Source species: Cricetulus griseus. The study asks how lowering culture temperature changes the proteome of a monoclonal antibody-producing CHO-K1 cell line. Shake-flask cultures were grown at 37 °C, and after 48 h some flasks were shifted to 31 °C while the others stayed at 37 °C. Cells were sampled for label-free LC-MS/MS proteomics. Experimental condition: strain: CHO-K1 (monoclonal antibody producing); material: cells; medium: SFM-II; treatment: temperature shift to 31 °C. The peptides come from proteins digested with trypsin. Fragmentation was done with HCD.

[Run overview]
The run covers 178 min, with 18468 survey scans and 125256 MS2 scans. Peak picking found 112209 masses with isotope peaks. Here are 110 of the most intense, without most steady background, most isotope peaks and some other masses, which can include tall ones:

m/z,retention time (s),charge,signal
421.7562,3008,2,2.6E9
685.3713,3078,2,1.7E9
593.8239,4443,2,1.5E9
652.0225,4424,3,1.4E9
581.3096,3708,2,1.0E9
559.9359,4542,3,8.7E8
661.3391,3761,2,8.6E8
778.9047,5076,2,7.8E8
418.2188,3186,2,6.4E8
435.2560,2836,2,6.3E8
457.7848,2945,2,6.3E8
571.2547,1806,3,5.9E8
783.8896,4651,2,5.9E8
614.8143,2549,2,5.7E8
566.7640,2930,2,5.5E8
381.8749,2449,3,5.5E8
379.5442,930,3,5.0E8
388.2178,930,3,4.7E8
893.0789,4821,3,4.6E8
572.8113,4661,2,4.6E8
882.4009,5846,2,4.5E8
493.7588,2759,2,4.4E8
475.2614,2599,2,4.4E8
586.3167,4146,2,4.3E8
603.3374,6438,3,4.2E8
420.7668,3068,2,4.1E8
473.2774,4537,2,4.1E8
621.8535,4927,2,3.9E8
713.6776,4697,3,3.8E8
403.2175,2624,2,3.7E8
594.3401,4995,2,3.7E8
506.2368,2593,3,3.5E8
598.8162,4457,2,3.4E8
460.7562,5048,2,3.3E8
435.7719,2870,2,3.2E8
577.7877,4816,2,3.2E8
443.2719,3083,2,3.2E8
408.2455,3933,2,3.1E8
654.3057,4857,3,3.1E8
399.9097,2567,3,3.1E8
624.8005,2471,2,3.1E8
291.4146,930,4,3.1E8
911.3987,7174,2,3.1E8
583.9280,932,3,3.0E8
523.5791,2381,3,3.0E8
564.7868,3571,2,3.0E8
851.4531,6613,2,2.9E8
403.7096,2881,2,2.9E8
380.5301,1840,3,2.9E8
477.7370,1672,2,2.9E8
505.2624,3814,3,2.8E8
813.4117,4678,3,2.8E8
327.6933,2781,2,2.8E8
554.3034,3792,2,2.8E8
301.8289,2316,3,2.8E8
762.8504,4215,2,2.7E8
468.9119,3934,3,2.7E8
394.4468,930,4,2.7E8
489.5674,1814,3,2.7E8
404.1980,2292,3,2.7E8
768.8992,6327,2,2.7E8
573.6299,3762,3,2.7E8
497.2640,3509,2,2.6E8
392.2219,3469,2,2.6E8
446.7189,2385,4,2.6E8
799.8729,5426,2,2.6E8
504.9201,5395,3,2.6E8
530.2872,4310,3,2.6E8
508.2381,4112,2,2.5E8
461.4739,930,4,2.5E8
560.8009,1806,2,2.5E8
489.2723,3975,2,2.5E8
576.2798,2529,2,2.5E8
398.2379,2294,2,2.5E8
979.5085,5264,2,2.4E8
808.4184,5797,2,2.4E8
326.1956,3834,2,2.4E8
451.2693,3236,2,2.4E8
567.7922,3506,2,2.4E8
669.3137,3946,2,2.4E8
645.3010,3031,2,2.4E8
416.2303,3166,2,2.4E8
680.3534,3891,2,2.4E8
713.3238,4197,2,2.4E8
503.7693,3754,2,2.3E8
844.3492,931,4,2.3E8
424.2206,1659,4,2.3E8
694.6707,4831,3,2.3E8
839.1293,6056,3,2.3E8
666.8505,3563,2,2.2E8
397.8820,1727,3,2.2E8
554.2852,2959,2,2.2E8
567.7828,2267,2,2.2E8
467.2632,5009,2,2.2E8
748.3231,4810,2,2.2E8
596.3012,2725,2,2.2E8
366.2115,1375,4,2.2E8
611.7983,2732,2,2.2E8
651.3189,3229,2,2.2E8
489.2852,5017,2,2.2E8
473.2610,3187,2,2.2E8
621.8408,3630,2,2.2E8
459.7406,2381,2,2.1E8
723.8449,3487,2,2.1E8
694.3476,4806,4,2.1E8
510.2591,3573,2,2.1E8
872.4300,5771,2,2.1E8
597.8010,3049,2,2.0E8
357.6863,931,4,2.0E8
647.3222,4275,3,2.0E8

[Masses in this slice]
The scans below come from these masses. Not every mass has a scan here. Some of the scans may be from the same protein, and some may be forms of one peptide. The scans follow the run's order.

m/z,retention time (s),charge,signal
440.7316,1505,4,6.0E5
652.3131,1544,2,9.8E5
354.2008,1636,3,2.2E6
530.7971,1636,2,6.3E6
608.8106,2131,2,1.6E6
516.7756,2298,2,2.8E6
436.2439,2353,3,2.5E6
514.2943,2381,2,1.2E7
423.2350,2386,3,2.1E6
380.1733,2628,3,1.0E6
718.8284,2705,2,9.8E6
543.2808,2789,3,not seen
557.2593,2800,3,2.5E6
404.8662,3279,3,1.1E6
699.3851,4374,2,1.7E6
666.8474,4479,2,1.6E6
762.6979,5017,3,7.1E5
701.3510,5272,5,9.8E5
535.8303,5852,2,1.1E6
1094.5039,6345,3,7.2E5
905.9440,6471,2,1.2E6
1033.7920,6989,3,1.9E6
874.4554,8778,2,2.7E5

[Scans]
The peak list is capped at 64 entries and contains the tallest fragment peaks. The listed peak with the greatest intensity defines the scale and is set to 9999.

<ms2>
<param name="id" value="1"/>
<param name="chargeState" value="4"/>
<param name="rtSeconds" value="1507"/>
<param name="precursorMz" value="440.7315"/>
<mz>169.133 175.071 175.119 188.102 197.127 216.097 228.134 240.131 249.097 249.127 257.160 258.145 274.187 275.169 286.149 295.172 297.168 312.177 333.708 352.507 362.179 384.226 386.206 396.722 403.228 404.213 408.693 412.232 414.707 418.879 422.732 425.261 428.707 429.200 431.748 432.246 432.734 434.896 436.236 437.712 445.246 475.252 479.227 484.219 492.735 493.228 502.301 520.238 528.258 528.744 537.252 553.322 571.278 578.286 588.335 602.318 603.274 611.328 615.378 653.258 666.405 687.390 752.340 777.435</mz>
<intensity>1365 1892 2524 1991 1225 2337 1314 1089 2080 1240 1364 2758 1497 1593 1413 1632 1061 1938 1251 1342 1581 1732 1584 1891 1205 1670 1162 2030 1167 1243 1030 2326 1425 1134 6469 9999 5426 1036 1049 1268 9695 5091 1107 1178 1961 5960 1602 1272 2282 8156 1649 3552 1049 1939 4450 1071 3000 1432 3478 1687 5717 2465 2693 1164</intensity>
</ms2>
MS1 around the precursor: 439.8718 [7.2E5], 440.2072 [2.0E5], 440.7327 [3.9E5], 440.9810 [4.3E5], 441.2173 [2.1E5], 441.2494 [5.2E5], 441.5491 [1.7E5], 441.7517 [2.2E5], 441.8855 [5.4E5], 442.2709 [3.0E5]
Annotation: 275.169: y2 +QK, 404.213: y3 +E, 475.252: y4 +A, 588.335: y5 +L, 687.390: y6 +V, 437.712: b7++, 537.252: b9++ +QA, 257.160: y2-H2O, 258.145: y2-NH3, 386.206: y3-H2O, 428.707: b7-H2O++, 429.200: b7-NH3++, 492.735: b8-H2O++, 493.228: b8-NH3++, 528.258: b9-H2O++, 528.744: b9-NH3++, 578.286: b10-NH3++, 436.236: precursor-H2O++++
Peptide: QLQHTEHQAVLAEQK
Probability correct: 90%
From: ATP-binding cassette sub-family C member 5 (Abcc5, A0A9J7JGL1)

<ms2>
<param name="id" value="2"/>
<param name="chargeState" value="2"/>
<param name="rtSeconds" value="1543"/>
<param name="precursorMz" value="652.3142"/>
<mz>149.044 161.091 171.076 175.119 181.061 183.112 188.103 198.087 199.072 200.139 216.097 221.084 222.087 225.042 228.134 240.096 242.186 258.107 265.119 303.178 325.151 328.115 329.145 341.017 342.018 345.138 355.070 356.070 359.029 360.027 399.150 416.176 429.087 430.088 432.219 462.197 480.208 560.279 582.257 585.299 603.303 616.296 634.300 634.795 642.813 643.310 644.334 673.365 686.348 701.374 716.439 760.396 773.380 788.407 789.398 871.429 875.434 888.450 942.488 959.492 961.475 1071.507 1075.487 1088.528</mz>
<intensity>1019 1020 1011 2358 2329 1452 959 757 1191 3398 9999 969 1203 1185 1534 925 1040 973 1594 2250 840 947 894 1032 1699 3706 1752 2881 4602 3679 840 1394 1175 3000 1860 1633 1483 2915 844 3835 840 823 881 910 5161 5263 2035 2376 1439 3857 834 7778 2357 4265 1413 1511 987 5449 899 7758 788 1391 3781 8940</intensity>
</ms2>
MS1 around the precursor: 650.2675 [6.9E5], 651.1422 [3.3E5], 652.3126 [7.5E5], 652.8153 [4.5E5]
Annotation: 175.119: y1 +R, 303.178: y2 +Q, 432.219: y3 +E, 560.279: y4 +Q, 673.365: y5 +L, 760.396: y6 +S, 888.450: y7 +Q, 959.492: y8 +A, 1088.528: y9 +E, 216.097: b2 +SQ, 345.138: b3 +E, 416.176: b4 +A, 871.429: y7-NH3, 1071.507: y9-NH3, 198.087: b2-H2O, 199.072: b2-NH3, 328.115: b3-NH3, 399.150: b4-NH3, 188.103: a2, 643.310: precursor-H2O++, 240.096: int QE-H2O, 258.107: int QE, 329.145: int QEA
Peptide: SQEAQSLQEQR
Probability correct: 99%
From: Golgin subfamily A member 2 isoform X2 (Golga2, A0A9J7G9E8)

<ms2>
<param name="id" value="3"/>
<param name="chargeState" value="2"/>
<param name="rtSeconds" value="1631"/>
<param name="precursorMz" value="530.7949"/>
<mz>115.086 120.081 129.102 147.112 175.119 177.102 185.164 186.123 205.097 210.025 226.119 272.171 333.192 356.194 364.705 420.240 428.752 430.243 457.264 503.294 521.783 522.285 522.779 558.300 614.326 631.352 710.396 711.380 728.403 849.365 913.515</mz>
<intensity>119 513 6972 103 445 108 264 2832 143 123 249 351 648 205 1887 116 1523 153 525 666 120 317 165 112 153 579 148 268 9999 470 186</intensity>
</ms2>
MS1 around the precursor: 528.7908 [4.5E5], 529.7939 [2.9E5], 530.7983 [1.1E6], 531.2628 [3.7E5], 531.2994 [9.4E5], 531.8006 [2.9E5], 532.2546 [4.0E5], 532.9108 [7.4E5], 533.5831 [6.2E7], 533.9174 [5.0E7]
Annotation: 175.119: y1 +R, 503.294: y5, 631.352: y6 +Q, 728.403: y7 +P, 364.705: y7++, 428.752: y8++ +K, 913.515: y9 +G, 457.264: y9++, 205.097: b2 +FG, 333.192: b3 +K, 430.243: b4 +P, 558.300: b5 +Q, 614.326: y6-NH3, 710.396: y7-H2O, 711.380: y7-NH3, 356.194: y7-NH3++, 420.240: y8-NH3++, 177.102: a2, 522.285: precursor-NH3++, 186.123: int GK, 226.119: int PQ, 120.081: immonium F
Peptide: FGKPQGTVAR
Probability correct: 99%
From: Ribosomal protein L10 (LOC100768740, A0A8C2LMI8)

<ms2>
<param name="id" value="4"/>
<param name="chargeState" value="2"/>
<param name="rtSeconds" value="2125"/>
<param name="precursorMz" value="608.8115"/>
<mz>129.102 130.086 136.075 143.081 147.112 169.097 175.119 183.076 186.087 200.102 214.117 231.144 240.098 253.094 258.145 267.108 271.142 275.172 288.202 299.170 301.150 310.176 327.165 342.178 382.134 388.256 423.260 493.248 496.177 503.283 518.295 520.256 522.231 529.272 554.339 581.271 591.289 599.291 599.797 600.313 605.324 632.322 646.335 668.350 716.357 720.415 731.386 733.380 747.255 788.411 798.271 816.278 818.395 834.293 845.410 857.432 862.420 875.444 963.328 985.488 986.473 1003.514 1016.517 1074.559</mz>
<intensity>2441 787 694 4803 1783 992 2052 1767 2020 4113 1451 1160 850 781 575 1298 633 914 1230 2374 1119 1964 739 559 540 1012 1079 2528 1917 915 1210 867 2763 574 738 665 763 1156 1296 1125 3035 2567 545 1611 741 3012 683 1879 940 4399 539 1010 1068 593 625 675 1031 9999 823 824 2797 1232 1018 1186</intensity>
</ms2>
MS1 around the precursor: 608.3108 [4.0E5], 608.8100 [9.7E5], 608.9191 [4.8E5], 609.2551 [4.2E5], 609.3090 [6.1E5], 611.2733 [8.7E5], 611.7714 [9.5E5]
Annotation: 147.112: y1 +K, 275.172: y2 +Q, 388.256: y3 +L, 503.283: y4 +D, 632.322: y5 +E, 731.386: y6 +V, 788.411: y7 +G, 875.444: y8 +S, 1003.514: y9 +Q, 1074.559: y10 +A, 143.081: b2 +AA, 214.117: b3 +A, 342.178: b4 +Q, 129.102: y1-H2O, 130.086: y1-NH3, 258.145: y2-NH3, 857.432: y8-H2O, 985.488: y9-H2O, 986.473: y9-NH3, 493.248: y9-H2O++, 599.797: precursor-H2O++, 200.102: int AQ, 271.142: int AAQ
Peptide: AAAQSGVEDLQK
Probability correct: 99%
From: Golgin subfamily A member 2 isoform X2 (Golga2, A0A9J7G9E8)

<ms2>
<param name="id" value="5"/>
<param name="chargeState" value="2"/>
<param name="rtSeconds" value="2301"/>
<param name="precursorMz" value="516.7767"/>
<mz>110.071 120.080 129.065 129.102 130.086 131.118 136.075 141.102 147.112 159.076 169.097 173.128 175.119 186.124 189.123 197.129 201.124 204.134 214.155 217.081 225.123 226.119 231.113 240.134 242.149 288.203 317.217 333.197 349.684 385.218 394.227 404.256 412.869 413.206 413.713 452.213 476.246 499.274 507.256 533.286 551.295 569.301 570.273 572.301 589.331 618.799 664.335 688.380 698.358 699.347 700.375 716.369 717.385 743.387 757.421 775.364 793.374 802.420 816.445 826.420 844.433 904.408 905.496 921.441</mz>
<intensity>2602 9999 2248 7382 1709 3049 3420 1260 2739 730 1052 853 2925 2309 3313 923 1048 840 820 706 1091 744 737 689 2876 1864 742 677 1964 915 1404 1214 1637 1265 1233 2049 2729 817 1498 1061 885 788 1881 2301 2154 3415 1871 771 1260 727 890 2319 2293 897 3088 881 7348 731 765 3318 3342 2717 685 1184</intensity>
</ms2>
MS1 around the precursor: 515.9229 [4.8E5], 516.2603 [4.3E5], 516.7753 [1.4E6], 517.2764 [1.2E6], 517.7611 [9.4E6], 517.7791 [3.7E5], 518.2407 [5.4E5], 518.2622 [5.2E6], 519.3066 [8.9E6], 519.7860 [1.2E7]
Annotation: 189.123: y2 +VA, 572.301: y6, 757.421: y8 +GK, 129.065: b2 +GA, 743.387: b8, 844.433: b9 +T, 826.420: b9-H2O, 413.713: b9-H2O++, 120.080: immonium F
Peptide: GAFGKPQGTVA
Probability correct: 99%
From: Ribosomal protein L10 (LOC100768740, A0A8C2LMI8)

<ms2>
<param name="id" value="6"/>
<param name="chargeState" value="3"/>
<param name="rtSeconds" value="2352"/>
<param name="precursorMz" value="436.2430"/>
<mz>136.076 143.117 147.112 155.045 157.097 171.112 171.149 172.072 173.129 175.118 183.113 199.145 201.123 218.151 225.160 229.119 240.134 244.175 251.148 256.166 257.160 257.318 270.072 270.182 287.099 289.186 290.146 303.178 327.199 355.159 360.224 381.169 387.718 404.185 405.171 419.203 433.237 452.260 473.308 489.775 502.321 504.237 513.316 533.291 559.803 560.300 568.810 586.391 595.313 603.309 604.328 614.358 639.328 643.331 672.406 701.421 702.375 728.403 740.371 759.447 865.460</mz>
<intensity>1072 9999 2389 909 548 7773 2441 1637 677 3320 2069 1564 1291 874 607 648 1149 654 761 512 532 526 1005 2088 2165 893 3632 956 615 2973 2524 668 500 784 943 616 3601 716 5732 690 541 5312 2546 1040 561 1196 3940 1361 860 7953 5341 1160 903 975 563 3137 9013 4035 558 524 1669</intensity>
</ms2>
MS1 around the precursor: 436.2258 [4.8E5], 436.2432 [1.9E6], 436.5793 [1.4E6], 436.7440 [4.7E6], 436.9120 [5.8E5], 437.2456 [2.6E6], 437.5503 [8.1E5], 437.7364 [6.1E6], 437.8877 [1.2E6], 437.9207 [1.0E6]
Annotation: 175.118: y1 +R, 303.178: y3 +GA, 513.316: y5 +PI, 257.160: y5++, 614.358: y6 +T, 728.403: y7 +N, 865.460: y8 +H, 433.237: y8++, 489.775: y9++ +L, 533.291: y10++ +S, 568.810: y11++ +A, 604.328: y12++ +A, 171.112: b2 +VA, 559.803: y11-H2O++, 560.300: y11-NH3++, 143.117: a2
Peptide: VAASLHNTPIGAR
Probability correct: 99%
From: Activator of basal transcription 1 (Abt1, A0A9J7JIR2)
Probable co-eluting peptide: AVVVVDDR (2+), giving 270.182: b3, 290.146: y2, 405.171: y3, 504.237: y4, 603.309: y5, 702.375: y6

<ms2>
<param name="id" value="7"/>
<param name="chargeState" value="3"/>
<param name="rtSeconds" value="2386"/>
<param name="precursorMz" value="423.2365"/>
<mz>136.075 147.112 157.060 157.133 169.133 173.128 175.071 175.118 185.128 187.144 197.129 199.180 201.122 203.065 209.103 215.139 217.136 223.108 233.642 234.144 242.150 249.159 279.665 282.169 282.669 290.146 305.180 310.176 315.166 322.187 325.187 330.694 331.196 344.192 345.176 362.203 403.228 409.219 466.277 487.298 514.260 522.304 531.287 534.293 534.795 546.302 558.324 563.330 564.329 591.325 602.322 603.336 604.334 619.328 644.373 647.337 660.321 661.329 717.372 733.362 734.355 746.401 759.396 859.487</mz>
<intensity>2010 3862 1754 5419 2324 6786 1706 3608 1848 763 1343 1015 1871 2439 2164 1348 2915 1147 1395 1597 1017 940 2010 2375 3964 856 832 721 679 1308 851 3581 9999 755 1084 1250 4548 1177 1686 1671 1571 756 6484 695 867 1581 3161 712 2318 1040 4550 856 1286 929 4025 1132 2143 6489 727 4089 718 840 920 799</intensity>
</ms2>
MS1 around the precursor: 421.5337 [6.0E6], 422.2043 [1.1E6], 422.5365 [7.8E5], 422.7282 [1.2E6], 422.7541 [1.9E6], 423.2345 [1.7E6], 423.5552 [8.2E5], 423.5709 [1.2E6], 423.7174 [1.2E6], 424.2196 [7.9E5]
Annotation: 147.112: y1 +K, 234.144: y2 +S, 362.203: y3 +Q, 558.324: y5 +PV, 279.665: y5++, 746.401: y7 +ST, 859.487: y8 +L, 534.293: y10++ +AH, 201.122: b2 +SL, 409.219: b4 +AH, 522.304: b5 +L, 344.192: y3-H2O, 345.176: y3-NH3, 591.325: b6-H2O, 173.128: a2, 315.166: int VQS, 322.187: int LAH, 325.187: int PVQ, 534.795: y10++ iso1
Peptide: SLAHLSTPVQSK
Probability correct: 99%
From: Golgin subfamily A member 2 isoform X2 (Golga2, A0A9J7G9E8)

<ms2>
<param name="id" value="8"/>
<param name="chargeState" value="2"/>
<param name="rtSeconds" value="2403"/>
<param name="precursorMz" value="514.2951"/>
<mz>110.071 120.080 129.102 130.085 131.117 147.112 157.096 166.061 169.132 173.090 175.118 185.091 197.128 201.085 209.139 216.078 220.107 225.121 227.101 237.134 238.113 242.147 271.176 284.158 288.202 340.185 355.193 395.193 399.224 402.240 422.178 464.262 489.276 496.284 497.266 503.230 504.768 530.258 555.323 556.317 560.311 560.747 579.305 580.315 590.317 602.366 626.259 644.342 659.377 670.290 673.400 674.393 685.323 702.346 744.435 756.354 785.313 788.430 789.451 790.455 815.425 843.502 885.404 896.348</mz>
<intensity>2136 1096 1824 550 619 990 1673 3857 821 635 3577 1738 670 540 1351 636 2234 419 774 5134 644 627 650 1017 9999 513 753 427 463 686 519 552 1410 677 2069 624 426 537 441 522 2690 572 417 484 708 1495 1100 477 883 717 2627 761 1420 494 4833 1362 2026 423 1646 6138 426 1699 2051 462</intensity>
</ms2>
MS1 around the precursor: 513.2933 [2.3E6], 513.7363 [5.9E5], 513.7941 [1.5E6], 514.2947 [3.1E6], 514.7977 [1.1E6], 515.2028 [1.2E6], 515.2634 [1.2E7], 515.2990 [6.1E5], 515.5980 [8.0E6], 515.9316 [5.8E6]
Annotation: 175.118: y1 +R, 402.240: y3 +VQ, 602.366: y5 +TV, 673.400: y6 +A, 744.435: y7 +A, 843.502: y8 +V, 185.091: b2 +SP, 284.158: b3 +V, 355.193: b4 +A, 157.096: a2, 242.147: int VAA
Peptide: SPVAATVVQR
Probability correct: 99%
From: Eukaryotic translation initiation factor 4 gamma 3 isoform X1 (Eif4g3, A0A9J7GP77)

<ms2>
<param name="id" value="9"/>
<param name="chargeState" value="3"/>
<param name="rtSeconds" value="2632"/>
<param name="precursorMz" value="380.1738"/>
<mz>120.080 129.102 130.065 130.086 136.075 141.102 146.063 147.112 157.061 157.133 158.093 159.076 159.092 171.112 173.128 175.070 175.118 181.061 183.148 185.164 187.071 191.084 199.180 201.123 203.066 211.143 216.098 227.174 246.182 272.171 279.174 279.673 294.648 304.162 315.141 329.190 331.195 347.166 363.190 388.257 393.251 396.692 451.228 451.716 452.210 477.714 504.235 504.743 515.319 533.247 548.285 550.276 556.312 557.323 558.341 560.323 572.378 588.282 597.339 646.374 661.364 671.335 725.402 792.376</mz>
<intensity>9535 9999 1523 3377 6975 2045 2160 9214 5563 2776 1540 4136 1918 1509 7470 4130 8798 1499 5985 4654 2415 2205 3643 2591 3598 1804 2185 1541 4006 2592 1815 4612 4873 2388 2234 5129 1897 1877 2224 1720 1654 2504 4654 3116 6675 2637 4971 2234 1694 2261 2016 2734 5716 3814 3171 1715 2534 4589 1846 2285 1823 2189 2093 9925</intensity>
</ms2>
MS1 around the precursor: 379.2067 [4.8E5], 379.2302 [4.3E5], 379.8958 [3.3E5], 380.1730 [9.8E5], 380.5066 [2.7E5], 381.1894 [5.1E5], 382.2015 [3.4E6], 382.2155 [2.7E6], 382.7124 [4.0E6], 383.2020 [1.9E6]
Annotation: 175.118: y1 +R, 304.162: y2 +E, 451.228: y3 +F, 588.282: y4 +H, 294.648: y4++, 792.376: y6 +GF, 396.692: y6++, 504.235: y8++ +SQ, 158.093: y1-NH3, 451.716: y7-H2O++, 452.210: y7-NH3++, 191.084: a2, 120.080: immonium F
Peptide: MSQGFHFER
Probability correct: 99%
From: Eukaryotic translation initiation factor 4 gamma 3 isoform X1 (Eif4g3, A0A9J7GP77)

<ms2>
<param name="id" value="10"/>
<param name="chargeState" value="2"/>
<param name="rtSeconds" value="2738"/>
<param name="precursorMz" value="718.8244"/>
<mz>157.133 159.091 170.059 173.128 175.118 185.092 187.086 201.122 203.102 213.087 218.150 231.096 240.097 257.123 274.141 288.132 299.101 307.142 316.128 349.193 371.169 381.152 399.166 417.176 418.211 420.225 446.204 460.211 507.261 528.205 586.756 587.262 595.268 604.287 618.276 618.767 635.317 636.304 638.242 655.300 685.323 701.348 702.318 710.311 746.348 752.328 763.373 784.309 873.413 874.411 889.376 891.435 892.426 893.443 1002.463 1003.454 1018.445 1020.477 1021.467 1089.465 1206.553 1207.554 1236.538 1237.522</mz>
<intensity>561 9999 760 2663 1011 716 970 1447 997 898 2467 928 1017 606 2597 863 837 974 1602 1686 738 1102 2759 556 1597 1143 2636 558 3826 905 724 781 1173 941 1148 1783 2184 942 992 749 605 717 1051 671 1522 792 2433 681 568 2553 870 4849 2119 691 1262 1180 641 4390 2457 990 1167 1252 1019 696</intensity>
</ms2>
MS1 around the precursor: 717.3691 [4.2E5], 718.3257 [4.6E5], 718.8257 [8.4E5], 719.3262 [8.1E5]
Annotation: 218.150: y2 +AK, 349.193: y3 +M, 420.225: y4 +A, 507.261: y5 +S, 635.317: y6 +Q, 763.373: y7 +Q, 891.435: y8 +Q, 1020.477: y9 +E, 1206.553: y10 +W, 231.096: b2 +ET, 417.176: b3 +W, 201.122: y2-NH3, 746.348: y7-NH3, 873.413: y8-H2O, 874.411: y8-NH3, 1002.463: y9-H2O, 1003.454: y9-NH3, 595.268: y10-NH3++, 213.087: b2-H2O, 399.166: b3-H2O, 528.205: b4-H2O, 203.102: a2, 710.311: precursor-NH3++, 257.123: int QQ, 288.132: int TW, 316.128: int WE, 159.091: immonium W, 1207.554: y10 iso1
Peptide: ETWEQQQSAMAK
Probability correct: 99%
From: NOP9 nucleolar protein (Nop9, A0A8C2MLV3)

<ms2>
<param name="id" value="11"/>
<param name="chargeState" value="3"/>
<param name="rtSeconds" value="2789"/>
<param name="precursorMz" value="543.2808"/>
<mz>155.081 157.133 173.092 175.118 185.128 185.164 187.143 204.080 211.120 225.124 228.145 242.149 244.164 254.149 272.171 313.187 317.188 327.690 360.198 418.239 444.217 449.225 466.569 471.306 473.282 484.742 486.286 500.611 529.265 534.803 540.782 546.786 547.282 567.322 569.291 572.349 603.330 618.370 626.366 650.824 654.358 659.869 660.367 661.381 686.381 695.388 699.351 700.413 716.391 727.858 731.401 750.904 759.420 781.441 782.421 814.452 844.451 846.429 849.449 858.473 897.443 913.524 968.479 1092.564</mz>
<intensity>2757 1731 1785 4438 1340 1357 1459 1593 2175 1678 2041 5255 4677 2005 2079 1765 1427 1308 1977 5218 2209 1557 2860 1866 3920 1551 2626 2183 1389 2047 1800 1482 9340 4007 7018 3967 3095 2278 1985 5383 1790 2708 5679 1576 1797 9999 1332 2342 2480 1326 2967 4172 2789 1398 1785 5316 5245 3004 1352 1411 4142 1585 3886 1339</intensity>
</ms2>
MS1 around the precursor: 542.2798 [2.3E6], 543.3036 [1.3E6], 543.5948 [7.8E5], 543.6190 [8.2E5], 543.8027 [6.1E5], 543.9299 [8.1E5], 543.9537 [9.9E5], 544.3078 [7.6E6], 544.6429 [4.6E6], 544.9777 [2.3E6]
Annotation: 175.118: y1 +R, 317.188: y3 +AA, 418.239: y4 +T, 547.282: y5 +E, 660.367: y6 +L, 731.401: y7 +A, 846.429: y8 +D, 228.145: b2 +AR, 567.322: b5 +PLE, 654.358: b6 +S, 782.421: b7 +Q, 897.443: b8 +D, 449.225: b8++, 968.479: b9 +A, 484.742: b9++, 529.265: y5-H2O, 211.120: b2-NH3
Peptide: ARPLESQDALETAAR
Probability correct: 99%
From: ATP-binding cassette sub-family C member 5 (Abcc5, A0A9J7JGL1)

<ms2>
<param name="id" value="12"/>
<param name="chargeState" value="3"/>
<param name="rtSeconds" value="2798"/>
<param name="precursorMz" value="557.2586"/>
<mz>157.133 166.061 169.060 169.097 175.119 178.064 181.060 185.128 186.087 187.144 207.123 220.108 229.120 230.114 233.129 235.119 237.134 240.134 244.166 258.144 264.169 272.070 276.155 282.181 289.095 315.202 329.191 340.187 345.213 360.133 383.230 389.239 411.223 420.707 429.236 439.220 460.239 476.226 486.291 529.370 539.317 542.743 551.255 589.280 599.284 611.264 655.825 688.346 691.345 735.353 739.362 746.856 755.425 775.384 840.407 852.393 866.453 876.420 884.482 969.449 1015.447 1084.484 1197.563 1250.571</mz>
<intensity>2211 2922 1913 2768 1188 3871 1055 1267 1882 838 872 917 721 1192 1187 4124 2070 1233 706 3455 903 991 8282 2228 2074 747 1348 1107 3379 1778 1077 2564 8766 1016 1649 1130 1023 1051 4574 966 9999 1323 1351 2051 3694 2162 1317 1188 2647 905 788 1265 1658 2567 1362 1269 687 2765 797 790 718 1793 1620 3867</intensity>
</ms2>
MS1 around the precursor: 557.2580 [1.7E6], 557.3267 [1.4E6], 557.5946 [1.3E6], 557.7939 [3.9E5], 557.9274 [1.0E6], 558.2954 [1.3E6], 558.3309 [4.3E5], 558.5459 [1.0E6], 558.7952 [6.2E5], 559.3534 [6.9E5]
Annotation: 345.213: y3 +PTK, 460.239: y4 +D, 589.280: y5 +E, 688.346: y6 +V, 775.384: y7 +S, 1250.571: y11, 186.087: b2 +AN, 735.353: b7, 169.060: b2-NH3, 551.255: precursor-H2O+++
Peptide: ANPHPFAC(+57.02)SVEDPTK
Probability correct: 99%
From: Sorting nexin (Snx33, G3H0E5)

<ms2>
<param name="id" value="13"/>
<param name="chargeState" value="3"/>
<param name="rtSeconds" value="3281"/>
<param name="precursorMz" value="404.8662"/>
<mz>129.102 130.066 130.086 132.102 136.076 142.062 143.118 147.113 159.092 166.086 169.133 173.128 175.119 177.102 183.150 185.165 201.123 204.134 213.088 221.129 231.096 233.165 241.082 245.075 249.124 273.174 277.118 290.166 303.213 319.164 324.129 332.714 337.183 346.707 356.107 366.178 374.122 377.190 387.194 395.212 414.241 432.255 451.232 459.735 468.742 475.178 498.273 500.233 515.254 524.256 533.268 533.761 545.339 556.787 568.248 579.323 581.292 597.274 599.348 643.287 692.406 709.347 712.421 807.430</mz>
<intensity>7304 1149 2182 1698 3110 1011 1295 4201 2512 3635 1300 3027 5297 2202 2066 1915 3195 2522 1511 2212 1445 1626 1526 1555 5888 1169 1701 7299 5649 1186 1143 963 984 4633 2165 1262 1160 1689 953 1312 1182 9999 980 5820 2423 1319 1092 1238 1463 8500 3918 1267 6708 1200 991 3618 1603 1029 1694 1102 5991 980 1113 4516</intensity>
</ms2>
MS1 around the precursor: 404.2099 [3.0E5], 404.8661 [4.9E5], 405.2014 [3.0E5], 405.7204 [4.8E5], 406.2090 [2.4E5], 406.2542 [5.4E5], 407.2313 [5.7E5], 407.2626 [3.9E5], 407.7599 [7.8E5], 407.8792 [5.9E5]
Annotation: 175.119: y1 +R, 303.213: y2 +K, 432.255: y3 +E, 545.339: y4 +I, 273.174: y4++, 692.406: y5 +F, 346.707: y5++, 807.430: y6 +D, 468.742: y7++ +E, 533.268: y8++ +E, 277.118: b2 +FE, 414.241: y3-H2O, 395.212: y6-H2O++, 459.735: y7-H2O++, 524.256: y8-H2O++, 249.124: a2, 245.075: int ED
Peptide: FEEDFIEKR
Probability correct: 99%
From: Sorting nexin (Snx33, G3H0E5)

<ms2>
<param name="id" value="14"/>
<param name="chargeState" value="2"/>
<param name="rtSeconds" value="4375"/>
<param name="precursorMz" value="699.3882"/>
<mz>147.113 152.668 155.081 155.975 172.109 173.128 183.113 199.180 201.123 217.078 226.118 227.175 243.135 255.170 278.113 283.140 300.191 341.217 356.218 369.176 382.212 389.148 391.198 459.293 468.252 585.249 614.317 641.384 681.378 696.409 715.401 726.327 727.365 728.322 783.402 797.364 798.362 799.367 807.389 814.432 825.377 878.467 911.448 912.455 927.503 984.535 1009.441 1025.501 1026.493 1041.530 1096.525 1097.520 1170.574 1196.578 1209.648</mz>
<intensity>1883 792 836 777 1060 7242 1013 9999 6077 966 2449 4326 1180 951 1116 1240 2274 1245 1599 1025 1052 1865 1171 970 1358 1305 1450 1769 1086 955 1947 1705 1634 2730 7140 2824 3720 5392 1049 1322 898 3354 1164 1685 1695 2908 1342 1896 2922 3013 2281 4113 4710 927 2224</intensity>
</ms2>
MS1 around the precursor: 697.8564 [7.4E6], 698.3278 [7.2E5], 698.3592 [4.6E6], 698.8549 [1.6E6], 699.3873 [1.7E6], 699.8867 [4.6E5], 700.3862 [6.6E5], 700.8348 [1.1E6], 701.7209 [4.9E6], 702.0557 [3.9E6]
Annotation: none made
Peptide: unidentified

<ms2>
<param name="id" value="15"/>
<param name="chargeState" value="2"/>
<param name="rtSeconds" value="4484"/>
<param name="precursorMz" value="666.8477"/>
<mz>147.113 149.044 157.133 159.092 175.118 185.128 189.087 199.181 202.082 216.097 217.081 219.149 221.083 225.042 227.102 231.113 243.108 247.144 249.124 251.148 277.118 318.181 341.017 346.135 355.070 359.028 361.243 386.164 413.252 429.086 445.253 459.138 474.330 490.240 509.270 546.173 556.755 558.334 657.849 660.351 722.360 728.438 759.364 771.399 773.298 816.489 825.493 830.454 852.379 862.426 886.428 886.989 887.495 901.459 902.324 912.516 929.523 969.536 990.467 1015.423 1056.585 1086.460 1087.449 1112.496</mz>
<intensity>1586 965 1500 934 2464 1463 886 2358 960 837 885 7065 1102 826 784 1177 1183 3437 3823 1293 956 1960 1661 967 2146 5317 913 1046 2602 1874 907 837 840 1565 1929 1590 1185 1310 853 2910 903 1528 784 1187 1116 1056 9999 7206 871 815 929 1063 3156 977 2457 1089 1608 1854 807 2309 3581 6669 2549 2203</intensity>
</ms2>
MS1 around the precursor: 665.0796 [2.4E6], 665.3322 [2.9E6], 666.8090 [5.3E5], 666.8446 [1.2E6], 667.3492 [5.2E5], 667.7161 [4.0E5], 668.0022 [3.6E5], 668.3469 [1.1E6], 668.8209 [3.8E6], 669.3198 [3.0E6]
Annotation: 175.118: y1 +R, 445.253: y4 +NGV, 558.334: y5 +L, 728.438: y7 +GL, 825.493: y8 +P, 413.252: y8++, 912.516: y9 +S, 969.536: y10 +G, 1056.585: y11 +S, 277.118: b2 +EF, 346.135: b3-H2O, 249.124: a2, 657.849: precursor-H2O++
Peptide: EFSGSPGLLNGVR
Probability correct: 99%
From: WD repeat-containing protein 89 (Wdr89, A0A9J7G1K7)

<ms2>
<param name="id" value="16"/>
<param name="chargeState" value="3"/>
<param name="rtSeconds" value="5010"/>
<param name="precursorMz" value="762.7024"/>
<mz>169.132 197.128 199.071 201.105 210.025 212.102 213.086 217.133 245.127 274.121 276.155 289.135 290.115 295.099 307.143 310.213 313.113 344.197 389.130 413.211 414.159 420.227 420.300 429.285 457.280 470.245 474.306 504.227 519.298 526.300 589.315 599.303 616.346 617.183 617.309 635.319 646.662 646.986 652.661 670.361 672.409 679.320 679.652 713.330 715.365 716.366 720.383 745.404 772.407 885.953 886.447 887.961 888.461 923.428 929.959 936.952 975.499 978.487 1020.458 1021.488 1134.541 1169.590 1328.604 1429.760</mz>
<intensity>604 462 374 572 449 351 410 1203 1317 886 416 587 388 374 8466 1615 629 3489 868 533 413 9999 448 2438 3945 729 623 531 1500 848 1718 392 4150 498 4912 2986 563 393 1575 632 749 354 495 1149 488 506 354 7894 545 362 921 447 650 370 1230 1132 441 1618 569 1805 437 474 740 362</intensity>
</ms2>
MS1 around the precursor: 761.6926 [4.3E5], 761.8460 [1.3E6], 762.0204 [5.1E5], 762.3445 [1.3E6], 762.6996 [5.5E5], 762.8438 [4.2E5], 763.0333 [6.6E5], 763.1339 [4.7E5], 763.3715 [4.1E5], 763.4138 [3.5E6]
Annotation: 276.155: y2 +EK, 975.499: y8, 1169.590: y10 +GH, 715.365: y12++ +FL, 886.447: y15++ +NDI, 929.959: y16++ +S, 978.487: y17++ +P, 652.661: y17+++, 199.071: b2-H2O, 313.113: b3-H2O
Peptide: ESNPSNDIFLGHTNIEEIEK
Probability correct: 90%
From: Complement C1r subcomponent (C1r, G3GUR1)

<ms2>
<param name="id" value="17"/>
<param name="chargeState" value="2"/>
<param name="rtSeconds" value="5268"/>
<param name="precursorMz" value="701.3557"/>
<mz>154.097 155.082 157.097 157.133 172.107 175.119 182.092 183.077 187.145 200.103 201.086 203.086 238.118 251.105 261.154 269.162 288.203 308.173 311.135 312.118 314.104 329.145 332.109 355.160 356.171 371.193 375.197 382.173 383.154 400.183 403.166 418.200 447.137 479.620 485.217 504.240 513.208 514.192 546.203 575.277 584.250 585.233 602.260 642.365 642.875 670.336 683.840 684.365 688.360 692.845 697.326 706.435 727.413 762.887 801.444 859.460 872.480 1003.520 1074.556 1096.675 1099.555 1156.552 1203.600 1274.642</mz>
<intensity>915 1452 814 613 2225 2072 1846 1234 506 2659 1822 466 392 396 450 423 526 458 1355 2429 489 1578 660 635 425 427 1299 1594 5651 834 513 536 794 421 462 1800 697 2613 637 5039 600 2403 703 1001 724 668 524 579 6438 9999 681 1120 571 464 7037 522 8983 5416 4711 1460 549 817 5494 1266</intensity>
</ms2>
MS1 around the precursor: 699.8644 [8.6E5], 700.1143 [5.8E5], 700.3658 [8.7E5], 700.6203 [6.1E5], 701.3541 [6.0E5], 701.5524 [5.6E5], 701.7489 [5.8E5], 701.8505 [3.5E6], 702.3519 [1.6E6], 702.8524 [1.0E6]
Annotation: none made
Peptide: none found

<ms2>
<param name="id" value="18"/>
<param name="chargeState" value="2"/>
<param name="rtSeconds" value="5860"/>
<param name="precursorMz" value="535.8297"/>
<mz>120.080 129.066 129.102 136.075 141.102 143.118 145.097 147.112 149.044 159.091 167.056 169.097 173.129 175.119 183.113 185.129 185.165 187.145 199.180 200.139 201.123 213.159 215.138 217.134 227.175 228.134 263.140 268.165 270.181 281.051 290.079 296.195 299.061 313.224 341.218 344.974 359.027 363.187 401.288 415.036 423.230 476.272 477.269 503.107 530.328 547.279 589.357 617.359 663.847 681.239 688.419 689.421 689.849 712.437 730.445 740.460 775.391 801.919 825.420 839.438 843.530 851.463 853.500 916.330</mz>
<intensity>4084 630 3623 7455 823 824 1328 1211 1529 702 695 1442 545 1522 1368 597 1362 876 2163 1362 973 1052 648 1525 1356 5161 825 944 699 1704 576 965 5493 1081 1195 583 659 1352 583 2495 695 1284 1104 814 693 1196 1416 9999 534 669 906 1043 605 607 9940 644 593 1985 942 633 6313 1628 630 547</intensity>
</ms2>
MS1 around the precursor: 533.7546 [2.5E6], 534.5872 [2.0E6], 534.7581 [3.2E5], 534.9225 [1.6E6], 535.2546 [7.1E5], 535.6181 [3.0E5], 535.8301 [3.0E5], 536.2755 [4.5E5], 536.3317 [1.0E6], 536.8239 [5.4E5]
Annotation: 175.119: y1 +R, 401.288: y3 +IL, 530.328: y4 +E, 617.359: y5 +S, 730.445: y6 +L, 843.530: y7 +L, 129.066: b2 +AG, 228.134: b3 +V, 341.218: b4 +L, 712.437: y6-H2O, 200.139: a3, 313.224: a4, 270.181: int GVL
Peptide: AGVLLSEILR
Probability correct: 99%
From: Eukaryotic translation initiation factor 4 gamma 3 isoform X1 (Eif4g3, A0A9J7GP77)

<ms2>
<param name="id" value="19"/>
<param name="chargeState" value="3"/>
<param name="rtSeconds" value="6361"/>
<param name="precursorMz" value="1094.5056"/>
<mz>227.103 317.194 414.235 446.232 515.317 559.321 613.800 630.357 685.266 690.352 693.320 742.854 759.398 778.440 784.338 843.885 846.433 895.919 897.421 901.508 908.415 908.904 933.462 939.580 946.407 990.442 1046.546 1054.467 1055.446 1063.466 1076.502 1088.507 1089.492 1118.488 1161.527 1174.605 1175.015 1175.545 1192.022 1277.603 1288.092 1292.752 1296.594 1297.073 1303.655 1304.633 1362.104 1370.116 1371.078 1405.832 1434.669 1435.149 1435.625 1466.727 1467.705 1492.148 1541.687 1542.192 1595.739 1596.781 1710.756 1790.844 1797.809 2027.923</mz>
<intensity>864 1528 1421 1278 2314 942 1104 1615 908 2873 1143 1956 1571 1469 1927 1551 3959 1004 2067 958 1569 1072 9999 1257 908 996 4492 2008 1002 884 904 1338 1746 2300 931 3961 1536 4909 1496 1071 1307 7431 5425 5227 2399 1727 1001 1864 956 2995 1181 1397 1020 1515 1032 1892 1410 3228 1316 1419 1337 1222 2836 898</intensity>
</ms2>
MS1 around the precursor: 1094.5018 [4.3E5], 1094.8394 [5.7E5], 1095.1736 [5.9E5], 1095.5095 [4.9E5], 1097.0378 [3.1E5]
Annotation: 317.194: y3 +AAR, 446.232: y4 +E, 559.321: y5 +L, 630.357: y6 +A, 759.398: y7 +E, 846.433: y8 +S, 933.462: y9 +S, 1046.546: y10 +L, 1174.605: y11 +Q, 1303.655: y12 +E, 1466.727: y13 +Y, 1595.739: y14 +E, 1710.756: y15 +D, 1797.809: y16 +S, 2027.923: y18 +MV, 1296.594: y23++, 1370.116: y24++ +F, 1434.669: y25++ +E, 1492.148: y26++ +D, 1541.687: y27++ +V, 414.235: b4, 690.352: b6 +EF, 693.320: b12++, 742.854: b13++ +V, 843.885: b15++ +SD, 908.415: b16++ +E, 1054.467: b18++ +YE, 1118.488: b19++ +Q, 1175.015: b20++ +L, 1362.104: b24++, 1288.092: y23-NH3++, 1088.507: precursor-H2O+++, 1542.192: y27++ iso1
Peptide: AKVDEFPLC(+57.02)GHMVSDEYEQLSSEALEAAR
Probability correct: 99%
From: Ribosomal protein L10 (LOC100768740, A0A8C2LMI8)

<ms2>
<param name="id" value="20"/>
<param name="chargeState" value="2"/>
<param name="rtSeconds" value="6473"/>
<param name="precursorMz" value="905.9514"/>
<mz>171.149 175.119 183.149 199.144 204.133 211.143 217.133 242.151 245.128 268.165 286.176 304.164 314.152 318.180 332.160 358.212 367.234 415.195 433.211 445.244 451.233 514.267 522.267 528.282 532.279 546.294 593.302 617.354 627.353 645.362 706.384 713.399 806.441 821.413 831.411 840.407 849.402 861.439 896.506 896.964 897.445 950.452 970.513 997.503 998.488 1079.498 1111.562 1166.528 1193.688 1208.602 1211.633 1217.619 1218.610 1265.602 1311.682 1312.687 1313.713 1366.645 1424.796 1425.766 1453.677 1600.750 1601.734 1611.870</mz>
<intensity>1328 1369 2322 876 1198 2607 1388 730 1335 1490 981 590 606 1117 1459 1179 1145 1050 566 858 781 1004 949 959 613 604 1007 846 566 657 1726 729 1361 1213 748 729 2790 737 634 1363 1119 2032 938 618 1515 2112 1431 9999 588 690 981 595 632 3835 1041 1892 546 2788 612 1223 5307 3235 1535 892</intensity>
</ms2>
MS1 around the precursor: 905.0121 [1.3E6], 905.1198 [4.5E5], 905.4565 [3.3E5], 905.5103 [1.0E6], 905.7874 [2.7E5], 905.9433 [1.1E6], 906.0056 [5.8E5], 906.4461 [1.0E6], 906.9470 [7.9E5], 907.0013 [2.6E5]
Annotation: 175.119: y1 +R, 304.164: y2 +E, 451.233: y3 +F, 522.267: y4 +A, 593.302: y5 +A, 706.384: y6 +L, 821.413: y7 +D, 950.452: y8 +E, 1079.498: y9 +E, 1166.528: y10 +S, 1265.602: y11 +V, 1366.645: y12 +T, 1453.677: y13 +S, 1600.750: y14 +F, 849.402: y15++ +P, 211.143: b2 +LP, 358.212: b3 +F, 445.244: b4 +S, 546.294: b5 +T, 645.362: b6 +V, 861.439: b8 +SE, 840.407: y15-H2O++, 528.282: b5-H2O, 627.353: b6-H2O, 183.149: a2, 217.133: int PF-CO, 245.128: int PF, 314.152: int PFS-H2O, 332.160: int PFS, 433.211: int PFST, 532.279: int PFSTV
Peptide: LPFSTVSEEDLAAFER
Probability correct: 90%
From: D-2-hydroxyglutarate dehydrogenase, mitochondrial (D2hgdh, G3H4W2)

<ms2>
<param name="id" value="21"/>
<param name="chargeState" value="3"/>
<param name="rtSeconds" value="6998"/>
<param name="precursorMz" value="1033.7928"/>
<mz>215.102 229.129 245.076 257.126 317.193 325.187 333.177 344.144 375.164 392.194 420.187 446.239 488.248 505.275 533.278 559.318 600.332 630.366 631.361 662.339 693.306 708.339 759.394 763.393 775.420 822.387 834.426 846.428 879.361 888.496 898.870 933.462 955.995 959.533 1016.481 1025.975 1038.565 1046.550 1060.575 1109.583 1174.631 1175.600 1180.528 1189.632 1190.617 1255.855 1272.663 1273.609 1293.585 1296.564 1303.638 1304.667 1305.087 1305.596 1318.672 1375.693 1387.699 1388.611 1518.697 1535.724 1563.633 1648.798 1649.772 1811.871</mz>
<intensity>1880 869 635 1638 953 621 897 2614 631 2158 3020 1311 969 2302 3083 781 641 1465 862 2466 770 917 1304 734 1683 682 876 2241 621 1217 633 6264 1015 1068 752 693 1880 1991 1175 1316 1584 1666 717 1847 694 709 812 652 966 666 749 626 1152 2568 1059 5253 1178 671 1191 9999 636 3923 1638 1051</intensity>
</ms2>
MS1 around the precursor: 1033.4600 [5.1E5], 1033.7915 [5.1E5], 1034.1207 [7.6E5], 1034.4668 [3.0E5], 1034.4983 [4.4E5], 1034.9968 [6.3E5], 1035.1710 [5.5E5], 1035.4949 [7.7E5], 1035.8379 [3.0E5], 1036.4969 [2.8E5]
Annotation: 317.193: y3 +AAR, 446.239: y4 +E, 559.318: y5 +L, 630.366: y6 +A, 759.394: y7 +E, 846.428: y8 +S, 933.462: y9 +S, 1046.550: y10 +L, 1303.638: y12 +EQ, 215.102: b2 +VD, 344.144: b3 +E, 1388.611: b12, 229.129: y2-NH3
Peptide: VDEFPLC(+57.02)GHM(+15.99)VSDEYEQLSSEALEAAR as its M+1 isotope
Probability correct: 80%
Competing matches: VDEFPLC(+57.02)GHM(+15.99)VSDEYEQ(+0.98)LSSEALEAAR - 5%
Either deamidation, or the instrument picked a heavier isotope.
From: Ribosomal protein L10 (LOC100768740, A0A8C2LMI8)

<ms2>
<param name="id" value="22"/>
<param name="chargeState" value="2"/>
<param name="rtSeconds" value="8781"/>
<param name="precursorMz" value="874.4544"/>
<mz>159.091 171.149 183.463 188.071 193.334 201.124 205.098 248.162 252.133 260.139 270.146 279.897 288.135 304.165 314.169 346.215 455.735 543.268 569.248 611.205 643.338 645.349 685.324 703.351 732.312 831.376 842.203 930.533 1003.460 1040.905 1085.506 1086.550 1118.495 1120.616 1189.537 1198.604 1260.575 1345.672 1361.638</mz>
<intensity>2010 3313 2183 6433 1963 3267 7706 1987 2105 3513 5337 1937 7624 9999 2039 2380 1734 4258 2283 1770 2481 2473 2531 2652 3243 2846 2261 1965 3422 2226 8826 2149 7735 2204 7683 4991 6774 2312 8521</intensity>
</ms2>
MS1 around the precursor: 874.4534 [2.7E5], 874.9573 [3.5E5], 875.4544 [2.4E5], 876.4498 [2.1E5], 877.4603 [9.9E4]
Annotation: 205.098: y1 +W, 304.165: y2 +V, 288.135: b2 +TW, 703.351: b6, 1085.506: b10, 1198.604: b11 +L, 1345.672: b12 +F, 685.324: b6-H2O, 260.139: a2, 159.091: immonium W
Peptide: TWITNSPVADLFVVW
Probability correct: 99%
From: Glutaryl-CoA dehydrogenase, mitochondrial (A0A8C2M4Z8)

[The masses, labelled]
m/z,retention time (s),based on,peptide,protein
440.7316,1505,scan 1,QLQHTEHQAVLAEQK,Abcc5
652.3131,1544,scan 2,SQEAQSLQEQR,Golga2
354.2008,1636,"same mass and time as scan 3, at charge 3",FGKPQGTVAR,Ribosomal protein L10 (A0A8C2LMI8)
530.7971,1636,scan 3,FGKPQGTVAR,Ribosomal protein L10 (A0A8C2LMI8)
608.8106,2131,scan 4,AAAQSGVEDLQK,Golga2
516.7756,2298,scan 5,GAFGKPQGTVA,Ribosomal protein L10 (A0A8C2LMI8)
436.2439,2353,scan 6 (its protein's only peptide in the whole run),VAASLHNTPIGAR,Abt1 (rests on one peptide)
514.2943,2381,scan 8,SPVAATVVQR,Eif4g3
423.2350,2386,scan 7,SLAHLSTPVQSK,Golga2
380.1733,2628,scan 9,MSQGFHFER,Eif4g3
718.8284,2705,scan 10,ETWEQQQSAMAK,Nop9
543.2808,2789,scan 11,ARPLESQDALETAAR,Abcc5
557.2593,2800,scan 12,ANPHPFAC(+57.02)SVEDPTK,Snx33
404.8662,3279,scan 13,FEEDFIEKR,Snx33
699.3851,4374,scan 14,unknown,-
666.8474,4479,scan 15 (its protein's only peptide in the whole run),EFSGSPGLLNGVR,Wdr89 (rests on one peptide)
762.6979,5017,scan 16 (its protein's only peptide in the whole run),ESNPSNDIFLGHTNIEEIEK,C1r (rests on one peptide)
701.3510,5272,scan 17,unknown,-
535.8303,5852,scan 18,AGVLLSEILR,Eif4g3
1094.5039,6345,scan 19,AKVDEFPLC(+57.02)GHMVSDEYEQLSSEALEAAR,Ribosomal protein L10 (A0A8C2LMI8)
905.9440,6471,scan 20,LPFSTVSEEDLAAFER,D2hgdh
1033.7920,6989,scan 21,VDEFPLC(+57.02)GHM(+15.99)VSDEYEQLSSEALEAAR as its M+1 isotope (uncertain),Ribosomal protein L10 (A0A8C2LMI8)
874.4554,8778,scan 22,TWITNSPVADLFVVW,"Glutaryl-CoA dehydrogenase, mitochondrial (A0A8C2M4Z8)"

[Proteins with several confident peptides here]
- Scans 1 and 11: 2 peptides of ATP-binding cassette sub-family C member 5 (Abcc5, A0A9J7JGL1). These scans cover residues 41-55 and 537-551 of its 1441 residues.
- Scans 2, 4 and 7: 3 peptides of Golgin subfamily A member 2 isoform X2 (Golga2, A0A9J7G9E8). These scans cover residues 361-372, 634-644 and 815-826 of its 1044 residues.
- Scans 3, 5, 19 and 21: 4 peptides of Ribosomal protein L10 (LOC100768740, A0A8C2LMI8). These scans cover residues 41-69 and 117-128 of its 214 residues.
- Scans 8, 9 and 18: 3 peptides of Eukaryotic translation initiation factor 4 gamma 3 isoform X1 (Eif4g3, A0A9J7GP77). These scans cover residues 484-493, 591-599 and 1394-1403 of its 1627 residues.
- Scans 12 and 13: 2 peptides of Sorting nexin (Snx33, G3H0E5). These scans cover residues 225-239 and 298-306 of its 574 residues.